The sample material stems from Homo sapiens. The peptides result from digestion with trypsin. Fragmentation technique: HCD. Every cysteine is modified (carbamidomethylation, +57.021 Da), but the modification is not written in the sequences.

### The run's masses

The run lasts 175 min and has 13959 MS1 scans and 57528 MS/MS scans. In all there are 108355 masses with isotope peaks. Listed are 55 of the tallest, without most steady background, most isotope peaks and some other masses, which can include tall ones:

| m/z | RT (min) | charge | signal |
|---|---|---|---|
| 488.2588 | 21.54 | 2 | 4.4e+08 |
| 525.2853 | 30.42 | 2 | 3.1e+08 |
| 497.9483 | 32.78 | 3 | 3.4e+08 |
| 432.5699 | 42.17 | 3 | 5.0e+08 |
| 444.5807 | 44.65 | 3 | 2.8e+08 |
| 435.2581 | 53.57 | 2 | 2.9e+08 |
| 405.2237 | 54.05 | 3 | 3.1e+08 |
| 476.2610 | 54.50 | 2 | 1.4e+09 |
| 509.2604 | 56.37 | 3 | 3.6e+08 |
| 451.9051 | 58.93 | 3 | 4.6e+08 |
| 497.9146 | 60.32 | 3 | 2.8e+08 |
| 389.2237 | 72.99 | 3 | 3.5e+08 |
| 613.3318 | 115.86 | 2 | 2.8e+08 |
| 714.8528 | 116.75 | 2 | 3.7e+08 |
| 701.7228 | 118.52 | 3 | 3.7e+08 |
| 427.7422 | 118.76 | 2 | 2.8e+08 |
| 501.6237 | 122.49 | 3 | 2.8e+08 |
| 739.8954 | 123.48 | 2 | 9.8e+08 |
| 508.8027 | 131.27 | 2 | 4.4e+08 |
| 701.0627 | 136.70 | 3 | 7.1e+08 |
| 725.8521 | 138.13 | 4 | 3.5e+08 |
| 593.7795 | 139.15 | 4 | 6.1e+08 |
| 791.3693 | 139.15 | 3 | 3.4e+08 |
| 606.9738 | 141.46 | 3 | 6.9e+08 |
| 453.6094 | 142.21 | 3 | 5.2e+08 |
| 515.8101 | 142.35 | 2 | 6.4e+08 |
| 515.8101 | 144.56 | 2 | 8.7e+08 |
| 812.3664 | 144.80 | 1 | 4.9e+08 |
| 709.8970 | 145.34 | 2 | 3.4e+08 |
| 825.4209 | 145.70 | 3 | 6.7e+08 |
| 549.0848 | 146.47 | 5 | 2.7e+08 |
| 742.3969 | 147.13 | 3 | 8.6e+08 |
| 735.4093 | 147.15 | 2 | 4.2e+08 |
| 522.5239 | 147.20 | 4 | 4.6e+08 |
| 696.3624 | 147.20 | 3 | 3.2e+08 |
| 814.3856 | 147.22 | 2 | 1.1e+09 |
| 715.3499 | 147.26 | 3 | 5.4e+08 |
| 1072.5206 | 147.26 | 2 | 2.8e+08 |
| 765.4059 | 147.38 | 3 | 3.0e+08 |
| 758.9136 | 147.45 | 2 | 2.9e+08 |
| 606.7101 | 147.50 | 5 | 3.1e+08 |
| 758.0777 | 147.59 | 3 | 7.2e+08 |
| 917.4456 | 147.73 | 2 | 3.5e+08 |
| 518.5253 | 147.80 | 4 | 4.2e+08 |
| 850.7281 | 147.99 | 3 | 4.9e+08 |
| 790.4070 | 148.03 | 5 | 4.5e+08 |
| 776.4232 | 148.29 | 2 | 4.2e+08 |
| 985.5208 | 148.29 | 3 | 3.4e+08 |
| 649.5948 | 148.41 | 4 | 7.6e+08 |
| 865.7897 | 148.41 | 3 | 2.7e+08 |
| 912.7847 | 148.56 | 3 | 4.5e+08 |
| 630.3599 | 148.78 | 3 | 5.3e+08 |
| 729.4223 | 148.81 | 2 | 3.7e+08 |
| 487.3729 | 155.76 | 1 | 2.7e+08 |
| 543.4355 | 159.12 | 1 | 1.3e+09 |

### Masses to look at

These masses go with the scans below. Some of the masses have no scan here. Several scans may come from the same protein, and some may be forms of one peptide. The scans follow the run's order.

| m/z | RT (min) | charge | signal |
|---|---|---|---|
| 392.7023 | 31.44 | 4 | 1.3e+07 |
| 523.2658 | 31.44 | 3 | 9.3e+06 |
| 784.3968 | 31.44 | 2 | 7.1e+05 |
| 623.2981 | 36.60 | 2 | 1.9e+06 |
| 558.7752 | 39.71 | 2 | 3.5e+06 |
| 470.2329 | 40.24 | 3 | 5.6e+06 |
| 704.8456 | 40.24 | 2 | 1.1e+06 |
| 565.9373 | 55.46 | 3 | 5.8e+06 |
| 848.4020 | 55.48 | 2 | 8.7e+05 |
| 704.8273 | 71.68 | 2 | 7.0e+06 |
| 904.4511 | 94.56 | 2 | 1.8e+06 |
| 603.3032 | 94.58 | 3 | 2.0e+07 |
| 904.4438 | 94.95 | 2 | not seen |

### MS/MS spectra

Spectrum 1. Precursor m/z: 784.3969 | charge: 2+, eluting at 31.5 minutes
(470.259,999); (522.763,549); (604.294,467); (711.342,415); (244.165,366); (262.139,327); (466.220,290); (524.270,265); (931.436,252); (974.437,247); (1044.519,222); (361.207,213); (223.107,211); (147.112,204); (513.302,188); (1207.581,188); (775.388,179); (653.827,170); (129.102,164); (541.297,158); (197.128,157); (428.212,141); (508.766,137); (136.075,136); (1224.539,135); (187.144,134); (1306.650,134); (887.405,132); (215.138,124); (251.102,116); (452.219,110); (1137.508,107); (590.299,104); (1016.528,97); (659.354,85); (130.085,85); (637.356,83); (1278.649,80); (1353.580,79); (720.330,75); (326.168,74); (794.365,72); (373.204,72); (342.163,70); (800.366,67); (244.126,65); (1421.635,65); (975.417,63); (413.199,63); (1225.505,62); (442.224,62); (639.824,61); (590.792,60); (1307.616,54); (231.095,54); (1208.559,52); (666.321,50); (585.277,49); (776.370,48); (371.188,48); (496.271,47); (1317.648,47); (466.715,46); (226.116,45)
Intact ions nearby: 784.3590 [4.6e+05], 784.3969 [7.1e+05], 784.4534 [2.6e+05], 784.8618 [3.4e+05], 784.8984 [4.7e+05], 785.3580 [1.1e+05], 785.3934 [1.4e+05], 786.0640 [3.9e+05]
Peptide matches:
1. SYTASRQHLYVDK (very high, 98%)
Protein: Succinate--CoA ligase [ADP/GDP-forming] subunit alpha, mitochondrial (SUCLG1, P53597)
What each peak is:
b9(2+): 522.763
b10(2+): 604.294
b12(2+): 711.342
y2: 262.139
b8(2+): 466.220
y4: 524.270
b8: 931.436
b9: 1044.519
y3: 361.207
a2: 223.107
y1: 147.112
b10: 1207.581
p-18(2+): 775.388
b11(2+): 653.827
y1-18: 129.102
immonium Y: 136.075
b11: 1306.650
b2: 251.102
a9: 1016.528
y1-17: 130.085
y5: 637.356
a11: 1278.649
y2-18: 244.126
b6: 666.321
b7-18: 776.370

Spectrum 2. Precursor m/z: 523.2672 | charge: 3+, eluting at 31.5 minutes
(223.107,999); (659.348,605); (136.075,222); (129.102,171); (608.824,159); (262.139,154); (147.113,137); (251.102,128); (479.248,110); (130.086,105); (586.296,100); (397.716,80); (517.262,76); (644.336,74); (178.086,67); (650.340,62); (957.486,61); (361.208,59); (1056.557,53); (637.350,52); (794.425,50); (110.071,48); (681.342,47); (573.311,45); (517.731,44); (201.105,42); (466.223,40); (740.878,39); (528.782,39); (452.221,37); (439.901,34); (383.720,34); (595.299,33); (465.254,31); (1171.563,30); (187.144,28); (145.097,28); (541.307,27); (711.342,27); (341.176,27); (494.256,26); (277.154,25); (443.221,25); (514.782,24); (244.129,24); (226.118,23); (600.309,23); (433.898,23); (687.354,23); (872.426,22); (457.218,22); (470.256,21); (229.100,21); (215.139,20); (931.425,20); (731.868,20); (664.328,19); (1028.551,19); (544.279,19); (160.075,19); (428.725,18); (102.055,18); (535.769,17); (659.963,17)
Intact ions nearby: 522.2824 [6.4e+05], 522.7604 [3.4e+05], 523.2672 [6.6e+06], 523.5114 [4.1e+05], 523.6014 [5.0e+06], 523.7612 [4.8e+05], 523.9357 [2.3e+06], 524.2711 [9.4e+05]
The same neutral mass as scan 1, in a different charge state and at about the same time. Recurring here: scan 1's b2, b8(2+), b12(2+), y1, y2, y3 and y5.
Peptide matches:
1. SYTASRQHLYVDK (very high, 99%)
Protein: Succinate--CoA ligase [ADP/GDP-forming] subunit alpha, mitochondrial (SUCLG1, P53597)
What each peak is:
a2: 223.107
y11(2+): 659.348
immonium Y: 136.075
y1-18: 129.102
y10(2+): 608.824
y2: 262.139
y1: 147.113
b2: 251.102
y1-17: 130.086
p-18(3+): 517.262
y11-18(2+): 650.340
y3: 361.208
y5: 637.350
immonium H: 110.071
y9(2+): 573.311
b8(2+): 466.223
y12(2+): 740.878
y11(3+): 439.901
b12(2+): 711.342
y12(3+): 494.256
internal LY: 277.154
y7-17(2+): 443.221
y2-18: 244.129
y10-17(2+): 600.309
b8-18(2+): 457.218
y12-18(2+): 731.868

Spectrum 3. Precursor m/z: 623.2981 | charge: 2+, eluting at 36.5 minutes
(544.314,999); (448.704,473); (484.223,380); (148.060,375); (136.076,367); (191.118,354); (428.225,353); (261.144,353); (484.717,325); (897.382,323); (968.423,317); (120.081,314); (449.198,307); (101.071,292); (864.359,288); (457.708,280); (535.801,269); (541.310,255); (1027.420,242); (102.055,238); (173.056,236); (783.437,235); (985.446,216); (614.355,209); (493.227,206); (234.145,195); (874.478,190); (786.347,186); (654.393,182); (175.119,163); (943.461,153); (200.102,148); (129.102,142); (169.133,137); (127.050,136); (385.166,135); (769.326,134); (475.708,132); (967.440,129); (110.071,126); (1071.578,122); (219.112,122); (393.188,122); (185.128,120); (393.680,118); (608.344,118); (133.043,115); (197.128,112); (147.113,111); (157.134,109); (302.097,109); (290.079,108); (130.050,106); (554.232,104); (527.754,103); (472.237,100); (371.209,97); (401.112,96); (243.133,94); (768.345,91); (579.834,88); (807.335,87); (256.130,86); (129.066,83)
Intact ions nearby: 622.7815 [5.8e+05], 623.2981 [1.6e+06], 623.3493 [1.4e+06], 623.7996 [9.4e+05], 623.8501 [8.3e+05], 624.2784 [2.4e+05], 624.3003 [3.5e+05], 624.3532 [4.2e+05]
Peptide matches:
1. QGTFHSQQALE (moderate, 65%)
Protein: Succinate--CoA ligase [ADP/GDP-forming] subunit alpha, mitochondrial (SUCLG1, P53597), if the peptide is right
What each peak is:
b8-18(2+): 448.704
b9-18(2+): 484.223
y1: 148.060
y2: 261.144
b9-17(2+): 484.717
b8-17: 897.382
b9-17: 968.423
immonium F: 120.081
b8-17(2+): 449.198
a1: 101.071
b8(2+): 457.708
immonium E: 102.055
b9: 985.446
b9(2+): 493.227
b7: 786.347
internal QA: 200.102
b7-17(2+): 385.166
b7-17: 769.326
b9-18: 967.440
immonium H: 110.071
internal AL: 185.128
b7(2+): 393.680
internal AL-28: 157.134
y1-18: 130.050
b5-17: 554.232
y2-18: 243.133
b7-18: 768.345

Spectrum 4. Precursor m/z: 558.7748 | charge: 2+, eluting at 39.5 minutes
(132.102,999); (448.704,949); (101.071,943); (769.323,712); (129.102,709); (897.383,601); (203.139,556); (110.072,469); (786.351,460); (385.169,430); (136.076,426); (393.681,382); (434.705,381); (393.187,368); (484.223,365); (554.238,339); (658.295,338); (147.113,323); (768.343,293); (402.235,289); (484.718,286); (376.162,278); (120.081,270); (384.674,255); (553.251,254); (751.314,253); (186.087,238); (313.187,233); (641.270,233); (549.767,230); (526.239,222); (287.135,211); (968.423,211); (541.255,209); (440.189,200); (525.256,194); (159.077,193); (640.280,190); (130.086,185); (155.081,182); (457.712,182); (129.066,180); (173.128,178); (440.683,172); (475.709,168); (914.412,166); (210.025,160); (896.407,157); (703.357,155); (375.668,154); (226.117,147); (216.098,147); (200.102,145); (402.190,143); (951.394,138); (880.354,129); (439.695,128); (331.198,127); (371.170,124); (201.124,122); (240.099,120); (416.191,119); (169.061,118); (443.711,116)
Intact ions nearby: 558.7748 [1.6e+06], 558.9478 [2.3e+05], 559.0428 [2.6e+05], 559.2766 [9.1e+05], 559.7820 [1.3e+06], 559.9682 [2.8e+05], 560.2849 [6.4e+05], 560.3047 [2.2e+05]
Peptide matches:
1. QGTFHSQQAL (very high, 99%)
Protein: Succinate--CoA ligase [ADP/GDP-forming] subunit alpha, mitochondrial (SUCLG1, P53597)
What each peak is:
y1: 132.102
b8-18(2+): 448.704
a1: 101.071
b7-17: 769.323
b8-17: 897.383
y2: 203.139
immonium H: 110.072
b7: 786.351
b7-17(2+): 385.169
b7(2+): 393.681
b9-18(2+): 484.223
b5-17: 554.238
b6: 658.295
b7-18: 768.343
b9-17(2+): 484.718
immonium F: 120.081
b7-18(2+): 384.674
b5-18: 553.251
b2: 186.087
y3-18: 313.187
b6-17: 641.270
p-18(2+): 549.767
b3: 287.135
b9-17: 968.423
internal GT: 159.077
b6-18: 640.280
b8(2+): 457.712
b8: 914.412
b8-18: 896.407
internal SQ: 216.098
internal QA: 200.102
y3: 331.198
b4-18: 416.191
b2-17: 169.061

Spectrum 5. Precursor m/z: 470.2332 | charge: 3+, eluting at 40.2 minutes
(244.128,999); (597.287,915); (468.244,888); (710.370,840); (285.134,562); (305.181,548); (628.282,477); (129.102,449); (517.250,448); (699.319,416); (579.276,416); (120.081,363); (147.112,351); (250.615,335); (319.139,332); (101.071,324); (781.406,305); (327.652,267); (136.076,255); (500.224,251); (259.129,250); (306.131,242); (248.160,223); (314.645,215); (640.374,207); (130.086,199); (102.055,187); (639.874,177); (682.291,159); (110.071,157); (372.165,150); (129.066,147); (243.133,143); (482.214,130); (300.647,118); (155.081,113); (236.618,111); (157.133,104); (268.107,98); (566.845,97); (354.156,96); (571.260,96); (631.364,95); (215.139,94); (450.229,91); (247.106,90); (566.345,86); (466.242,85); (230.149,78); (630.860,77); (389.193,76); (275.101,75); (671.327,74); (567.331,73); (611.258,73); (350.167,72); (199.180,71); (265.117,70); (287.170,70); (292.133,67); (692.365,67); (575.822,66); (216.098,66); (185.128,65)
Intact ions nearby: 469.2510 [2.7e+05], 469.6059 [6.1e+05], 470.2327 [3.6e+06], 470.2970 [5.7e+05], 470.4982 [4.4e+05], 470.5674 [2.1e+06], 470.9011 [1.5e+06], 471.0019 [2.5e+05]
Peptide matches:
1. FHSQQALEYGTK (very high, 99%)
Protein: Succinate--CoA ligase [ADP/GDP-forming] subunit alpha, mitochondrial (SUCLG1, P53597)
What each peak is:
y5: 597.287
y4: 468.244
y6: 710.370
b2: 285.134
y3: 305.181
b5: 628.282
y1-18: 129.102
b6: 699.319
y5-18: 579.276
immonium F: 120.081
y1: 147.112
b4(2+): 250.615
immonium Q: 101.071
y7: 781.406
immonium Y: 136.076
b4: 500.224
b5-17(2+): 306.131
y2: 248.160
b5(2+): 314.645
y1-17: 130.086
immonium E: 102.055
b6-17: 682.291
immonium H: 110.071
b3: 372.165
internal LE: 243.133
b4-18: 482.214
internal AL-28: 157.133
b3-18: 354.156
internal LE-28: 215.139
y4-18: 450.229
y2-18: 230.149
a6: 671.327
b5-17: 611.258
y3-18: 287.170
y6-18: 692.365
internal SQ: 216.098
internal AL: 185.128

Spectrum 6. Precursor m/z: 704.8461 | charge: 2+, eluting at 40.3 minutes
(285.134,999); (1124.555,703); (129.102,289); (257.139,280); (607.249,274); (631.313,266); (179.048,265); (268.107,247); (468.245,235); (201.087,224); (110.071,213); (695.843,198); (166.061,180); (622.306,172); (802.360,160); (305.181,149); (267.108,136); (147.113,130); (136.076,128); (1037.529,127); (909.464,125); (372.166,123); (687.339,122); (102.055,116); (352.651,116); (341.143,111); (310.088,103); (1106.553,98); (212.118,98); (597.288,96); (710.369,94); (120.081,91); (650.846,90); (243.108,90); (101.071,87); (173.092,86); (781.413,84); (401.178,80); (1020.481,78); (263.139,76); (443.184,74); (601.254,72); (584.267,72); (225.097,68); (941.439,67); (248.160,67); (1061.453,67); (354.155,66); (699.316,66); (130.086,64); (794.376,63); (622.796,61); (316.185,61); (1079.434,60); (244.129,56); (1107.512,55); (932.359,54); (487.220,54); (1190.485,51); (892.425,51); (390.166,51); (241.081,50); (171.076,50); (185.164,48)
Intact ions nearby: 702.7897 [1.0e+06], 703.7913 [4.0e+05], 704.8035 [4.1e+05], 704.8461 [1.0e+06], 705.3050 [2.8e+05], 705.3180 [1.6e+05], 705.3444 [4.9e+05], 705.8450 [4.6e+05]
Same neutral mass as scan 5, in a different charge state and at about the same time. The peaks in common include scan 5's b6, y1, y2, y3, y4, y5, y6 and y7.
Peptide matches:
1. FHSQQALEYGTK (very high, 99%)
Protein: Succinate--CoA ligase [ADP/GDP-forming] subunit alpha, mitochondrial (SUCLG1, P53597)
What each peak is:
b2: 285.134
y10: 1124.555
y1-18: 129.102
a2: 257.139
y11(2+): 631.313
y4: 468.245
immonium H: 110.071
p-18(2+): 695.843
y11-18(2+): 622.306
y3: 305.181
y1: 147.113
immonium Y: 136.076
y9: 1037.529
y8: 909.464
b3: 372.166
immonium E: 102.055
y10-18: 1106.553
y5: 597.288
y6: 710.369
immonium F: 120.081
immonium Q: 101.071
y7: 781.413
internal HS: 225.097
b8: 941.439
y2: 248.160
b3-18: 354.155
b6: 699.316
y1-17: 130.086

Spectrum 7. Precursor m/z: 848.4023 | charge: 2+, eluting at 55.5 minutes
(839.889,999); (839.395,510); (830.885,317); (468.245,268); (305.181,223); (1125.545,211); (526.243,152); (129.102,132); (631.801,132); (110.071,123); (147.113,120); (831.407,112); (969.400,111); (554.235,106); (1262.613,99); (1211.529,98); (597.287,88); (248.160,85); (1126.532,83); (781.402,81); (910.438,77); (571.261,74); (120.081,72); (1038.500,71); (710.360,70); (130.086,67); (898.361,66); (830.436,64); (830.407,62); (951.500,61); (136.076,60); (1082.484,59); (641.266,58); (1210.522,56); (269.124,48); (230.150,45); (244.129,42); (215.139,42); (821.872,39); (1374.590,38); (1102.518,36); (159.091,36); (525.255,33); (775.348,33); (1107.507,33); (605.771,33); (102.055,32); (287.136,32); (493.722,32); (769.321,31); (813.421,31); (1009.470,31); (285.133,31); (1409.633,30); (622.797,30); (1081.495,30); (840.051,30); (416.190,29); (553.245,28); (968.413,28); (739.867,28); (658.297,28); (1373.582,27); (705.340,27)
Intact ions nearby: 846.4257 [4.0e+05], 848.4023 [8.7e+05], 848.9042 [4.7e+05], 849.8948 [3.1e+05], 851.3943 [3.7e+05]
Against scan 5, this peptide measures about 287.11 Da heavier. Shared peaks include scan 5's y1, y2, y3, y4, y5, y6 and y7.
Peptide matches:
1. QGTFHSQQ(+0.98)ALEYGTK (high, 90%)
2. QGTFHSQ(+0.98)QALEYGTK (very low, 10%)
Positional isomers that this scan does not fully resolve.
Protein: Succinate--CoA ligase [ADP/GDP-forming] subunit alpha, mitochondrial (SUCLG1, P53597)
What each peak is (top candidate):
p-17(2+): 839.889
p-18(2+): 839.395
y4: 468.245
y3: 305.181
y10: 1125.545
y1-18: 129.102
y11(2+): 631.801
immonium H: 110.071
y1: 147.113
b9-17: 969.400
b5-17: 554.235
y11: 1262.613
b11-17: 1211.529
y5: 597.287
y2: 248.160
y7: 781.402
y8: 910.438
b5: 571.261
immonium F: 120.081
y9: 1038.500
y6: 710.360
y1-17: 130.086
b8-17: 898.361
immonium Y: 136.076
b10-17: 1082.484
b6-17: 641.266
b3-18: 269.124
y2-18: 230.150
b12-17: 1374.590
b14(2+): 775.348
b11-18(2+): 605.771
immonium E: 102.055
b3: 287.136
b9(2+): 493.722
b7-17: 769.321
internal FH: 285.133
y11-18(2+): 622.797
b10-18: 1081.495
b4-18: 416.190
b5-18: 553.245
b9-18: 968.413
b6: 658.297
y12(2+): 705.340

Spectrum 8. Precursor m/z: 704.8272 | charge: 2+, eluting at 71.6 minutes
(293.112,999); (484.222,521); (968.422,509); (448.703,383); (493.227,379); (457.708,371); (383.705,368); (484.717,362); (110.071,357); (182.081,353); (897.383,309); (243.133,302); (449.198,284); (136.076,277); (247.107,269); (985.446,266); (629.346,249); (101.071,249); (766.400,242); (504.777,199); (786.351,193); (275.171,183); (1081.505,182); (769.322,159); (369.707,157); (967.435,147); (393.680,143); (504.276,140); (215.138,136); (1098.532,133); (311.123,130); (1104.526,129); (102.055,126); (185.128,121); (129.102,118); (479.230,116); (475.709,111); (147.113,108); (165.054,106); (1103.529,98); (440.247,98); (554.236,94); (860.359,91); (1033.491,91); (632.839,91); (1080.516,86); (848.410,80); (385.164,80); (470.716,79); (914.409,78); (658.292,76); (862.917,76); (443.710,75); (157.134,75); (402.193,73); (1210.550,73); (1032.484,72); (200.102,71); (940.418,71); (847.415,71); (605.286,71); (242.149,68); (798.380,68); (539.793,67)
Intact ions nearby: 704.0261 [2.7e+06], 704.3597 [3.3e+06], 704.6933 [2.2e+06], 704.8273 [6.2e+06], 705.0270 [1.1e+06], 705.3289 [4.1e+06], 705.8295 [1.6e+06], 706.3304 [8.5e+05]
Compared with scan 4, this peptide measures about 292.10 Da heavier. Shared peaks include scan 4's b6, b7, b7(2+), b8 and b8(2+).
Peptide matches:
1. QGTFHSQQALEY (very high, 99%)
Protein: Succinate--CoA ligase [ADP/GDP-forming] subunit alpha, mitochondrial (SUCLG1, P53597)
What each peak is:
y2-18: 293.112
b9-18(2+): 484.222
b9-17: 968.422
b8-18(2+): 448.703
b9(2+): 493.227
b8(2+): 457.708
b9-17(2+): 484.717
immonium H: 110.071
y1: 182.081
b8-17: 897.383
internal LE: 243.133
b8-17(2+): 449.198
immonium Y: 136.076
b9: 985.446
a1: 101.071
b7: 786.351
b10-17: 1081.505
b7-17: 769.322
b9-18: 967.435
b7(2+): 393.680
internal LE-28: 215.138
b10: 1098.532
y2: 311.123
immonium E: 102.055
internal AL: 185.128
b5-17: 554.236
b10-18: 1080.516
b7-17(2+): 385.164
b8: 914.409
b6: 658.292
internal AL-28: 157.134
b11-17: 1210.550
internal QA: 200.102
y5-18: 605.286

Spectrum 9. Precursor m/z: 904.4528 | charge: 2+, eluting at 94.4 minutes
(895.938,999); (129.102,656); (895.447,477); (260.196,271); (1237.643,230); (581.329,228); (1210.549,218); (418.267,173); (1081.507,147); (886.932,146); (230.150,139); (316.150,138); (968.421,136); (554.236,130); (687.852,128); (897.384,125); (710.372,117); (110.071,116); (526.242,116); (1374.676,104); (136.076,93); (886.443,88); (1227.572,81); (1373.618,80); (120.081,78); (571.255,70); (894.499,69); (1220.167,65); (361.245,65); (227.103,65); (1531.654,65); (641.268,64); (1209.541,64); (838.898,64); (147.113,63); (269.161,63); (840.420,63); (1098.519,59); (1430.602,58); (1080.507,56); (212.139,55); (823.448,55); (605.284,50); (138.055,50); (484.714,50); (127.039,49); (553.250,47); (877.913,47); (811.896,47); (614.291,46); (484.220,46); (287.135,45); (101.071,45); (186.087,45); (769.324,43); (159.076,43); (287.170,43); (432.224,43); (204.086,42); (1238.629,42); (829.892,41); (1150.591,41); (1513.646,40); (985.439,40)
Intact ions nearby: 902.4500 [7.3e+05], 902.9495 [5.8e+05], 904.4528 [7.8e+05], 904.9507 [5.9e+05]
Compared with scan 8, the neutral mass is about 399.25 Da heavier. The peaks in common include scan 8's b9 and b10. Shifted by that mass: that scan's y1 to 581.329 (y5 here), y2 to 710.372 (y6 here).
Peptide matches:
1. QGTFHSQQALEYGTKL (very high, 99%)
Protein: Succinate--CoA ligase [ADP/GDP-forming] subunit alpha, mitochondrial (SUCLG1, P53597)
What each peak is:
p-17(2+): 895.938
p-18(2+): 895.447
y2: 260.196
y11: 1237.643
y5: 581.329
b11-17: 1210.549
y4: 418.267
b10-17: 1081.507
internal TK: 230.150
b9-17: 968.421
b5-17: 554.236
y12(2+): 687.852
b8-17: 897.384
y6: 710.372
immonium H: 110.071
y12: 1374.676
immonium Y: 136.076
b11: 1227.572
b12-17: 1373.618
immonium F: 120.081
b5: 571.255
y8: 894.499
y3: 361.245
b14-17: 1531.654
b6-17: 641.268
b11-18: 1209.541
b15(2+): 838.898
internal GTK-18: 269.161
y15(2+): 840.420
b10: 1098.519
b10-18: 1080.507
internal TK-18: 212.139
y7: 823.448
b11-18(2+): 605.284
b9-17(2+): 484.714
b5-18: 553.250
y14(2+): 811.896
b11(2+): 614.291
b9-18(2+): 484.220
b3: 287.135
a1: 101.071
b2: 186.087
b7-17: 769.324
internal GT: 159.076
internal GTK: 287.170
b15-18(2+): 829.892
y10: 1150.591
b9: 985.439

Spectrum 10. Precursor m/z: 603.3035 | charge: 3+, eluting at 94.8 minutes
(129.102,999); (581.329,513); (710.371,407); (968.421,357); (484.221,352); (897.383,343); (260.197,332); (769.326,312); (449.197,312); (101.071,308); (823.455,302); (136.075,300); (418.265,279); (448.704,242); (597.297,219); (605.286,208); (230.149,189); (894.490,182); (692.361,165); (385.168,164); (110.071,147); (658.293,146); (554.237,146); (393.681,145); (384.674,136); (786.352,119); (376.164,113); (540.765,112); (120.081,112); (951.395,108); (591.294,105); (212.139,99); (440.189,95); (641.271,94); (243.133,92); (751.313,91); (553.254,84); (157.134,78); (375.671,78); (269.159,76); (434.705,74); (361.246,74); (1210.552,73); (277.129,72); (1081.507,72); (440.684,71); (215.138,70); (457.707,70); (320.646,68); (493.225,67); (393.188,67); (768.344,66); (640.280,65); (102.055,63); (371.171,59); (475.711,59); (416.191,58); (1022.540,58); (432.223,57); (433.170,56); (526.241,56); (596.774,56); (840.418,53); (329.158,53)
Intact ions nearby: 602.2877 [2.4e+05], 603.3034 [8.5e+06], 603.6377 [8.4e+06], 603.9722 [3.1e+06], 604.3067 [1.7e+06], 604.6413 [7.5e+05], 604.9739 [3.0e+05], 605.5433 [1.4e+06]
The same neutral mass as scan 9, at another charge and at about the same time. Recurring here: that scan's y2, y3, y4, y5, y6, y7, y8 and y15(2+).
Peptide matches:
1. QGTFHSQQALEYGTKL (very high, 99%)
Protein: Succinate--CoA ligase [ADP/GDP-forming] subunit alpha, mitochondrial (SUCLG1, P53597)
What each peak is:
y5: 581.329
y6: 710.371
b9-17: 968.421
b9-18(2+): 484.221
b8-17: 897.383
y2: 260.197
b7-17: 769.326
b8-17(2+): 449.197
a1: 101.071
y7: 823.455
immonium Y: 136.075
y4: 418.265
b8-18(2+): 448.704
p-18(3+): 597.297
b11-18(2+): 605.286
internal TK: 230.149
y8: 894.490
y6-18: 692.361
b7-17(2+): 385.168
immonium H: 110.071
b6: 658.293
b5-17: 554.237
b7(2+): 393.681
b7-18(2+): 384.674
b7: 786.352
b10-18(2+): 540.765
immonium F: 120.081
internal TK-18: 212.139
b6-17: 641.271
internal LE: 243.133
b5-18: 553.254
y3: 361.246
b11-17: 1210.552
b5-18(2+): 277.129
b10-17: 1081.507
internal LE-28: 215.138
b8(2+): 457.707
b6-18(2+): 320.646
b9(2+): 493.225
b7-18: 768.344
b6-18: 640.280
immonium E: 102.055
b4-18: 416.191
y9: 1022.540
y15(2+): 840.418

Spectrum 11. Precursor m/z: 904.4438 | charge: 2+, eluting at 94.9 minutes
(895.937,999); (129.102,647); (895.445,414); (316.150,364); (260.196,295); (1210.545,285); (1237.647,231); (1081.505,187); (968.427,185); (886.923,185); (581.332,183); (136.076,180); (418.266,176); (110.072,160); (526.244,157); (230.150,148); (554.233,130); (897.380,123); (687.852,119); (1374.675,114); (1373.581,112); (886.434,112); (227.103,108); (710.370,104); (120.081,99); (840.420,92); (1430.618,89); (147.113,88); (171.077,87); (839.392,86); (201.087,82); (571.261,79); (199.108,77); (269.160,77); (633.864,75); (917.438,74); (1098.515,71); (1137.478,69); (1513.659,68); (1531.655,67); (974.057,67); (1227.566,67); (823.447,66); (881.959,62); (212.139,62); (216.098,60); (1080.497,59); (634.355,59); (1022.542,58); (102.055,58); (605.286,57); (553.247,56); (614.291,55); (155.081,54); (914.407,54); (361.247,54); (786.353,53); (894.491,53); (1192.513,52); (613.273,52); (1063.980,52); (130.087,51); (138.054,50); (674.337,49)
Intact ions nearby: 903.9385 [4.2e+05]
The same neutral mass as scan 10, at another charge and at about the same time. The peaks in common include scan 10's y3, y4, y5, y6, y7, y8, y9 and y15(2+).
Peptide matches:
1. QGTFHSQQALEYGTKL (high, 90%)
Protein: Succinate--CoA ligase [ADP/GDP-forming] subunit alpha, mitochondrial (SUCLG1, P53597)
What each peak is:
p-17(2+): 895.937
p-18(2+): 895.445
y2: 260.196
b11-17: 1210.545
y11: 1237.647
b10-17: 1081.505
b9-17: 968.427
y5: 581.332
immonium Y: 136.076
y4: 418.266
immonium H: 110.072
internal TK: 230.150
b5-17: 554.233
b8-17: 897.380
y12(2+): 687.852
y12: 1374.675
y6: 710.370
immonium F: 120.081
y15(2+): 840.420
b13-17: 1430.618
b5: 571.261
b10: 1098.515
b14-17: 1531.655
b11: 1227.566
y7: 823.447
internal TK-18: 212.139
internal SQ: 216.098
y9: 1022.542
immonium E: 102.055
b11-18(2+): 605.286
b5-18: 553.247
b11(2+): 614.291
b8: 914.407
y3: 361.247
b7: 786.353
y8: 894.491

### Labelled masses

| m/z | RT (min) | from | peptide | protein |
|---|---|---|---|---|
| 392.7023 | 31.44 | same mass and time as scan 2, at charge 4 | SYTASRQHLYVDK | SUCLG1 |
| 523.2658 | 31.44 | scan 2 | SYTASRQHLYVDK | SUCLG1 |
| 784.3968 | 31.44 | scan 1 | SYTASRQHLYVDK | SUCLG1 |
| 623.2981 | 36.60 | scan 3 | QGTFHSQQALE (uncertain) | SUCLG1, if the peptide is right |
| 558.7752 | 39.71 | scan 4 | QGTFHSQQAL | SUCLG1 |
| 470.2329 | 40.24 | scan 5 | FHSQQALEYGTK | SUCLG1 |
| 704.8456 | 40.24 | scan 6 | FHSQQALEYGTK | SUCLG1 |
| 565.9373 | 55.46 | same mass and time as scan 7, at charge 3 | QGTFHSQQ(+0.98)ALEYGTK (site uncertain) | SUCLG1 |
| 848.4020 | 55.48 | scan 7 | QGTFHSQQ(+0.98)ALEYGTK (site uncertain) | SUCLG1 |
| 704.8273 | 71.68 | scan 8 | QGTFHSQQALEY | SUCLG1 |
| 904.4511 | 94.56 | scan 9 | QGTFHSQQALEYGTKL | SUCLG1 |
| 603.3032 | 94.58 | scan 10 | QGTFHSQQALEYGTKL | SUCLG1 |
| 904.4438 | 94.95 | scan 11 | QGTFHSQQALEYGTKL | SUCLG1 |

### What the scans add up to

- Scans 1, 2, 4, 5, 6, 7, 8, 9, 10 and 11: 6 peptides of Succinate--CoA ligase [ADP/GDP-forming] subunit alpha, mitochondrial (SUCLG1, P53597). These scans cover residues 42-54 and 67-82 of its 346 residues. Scan 3 may belong here too.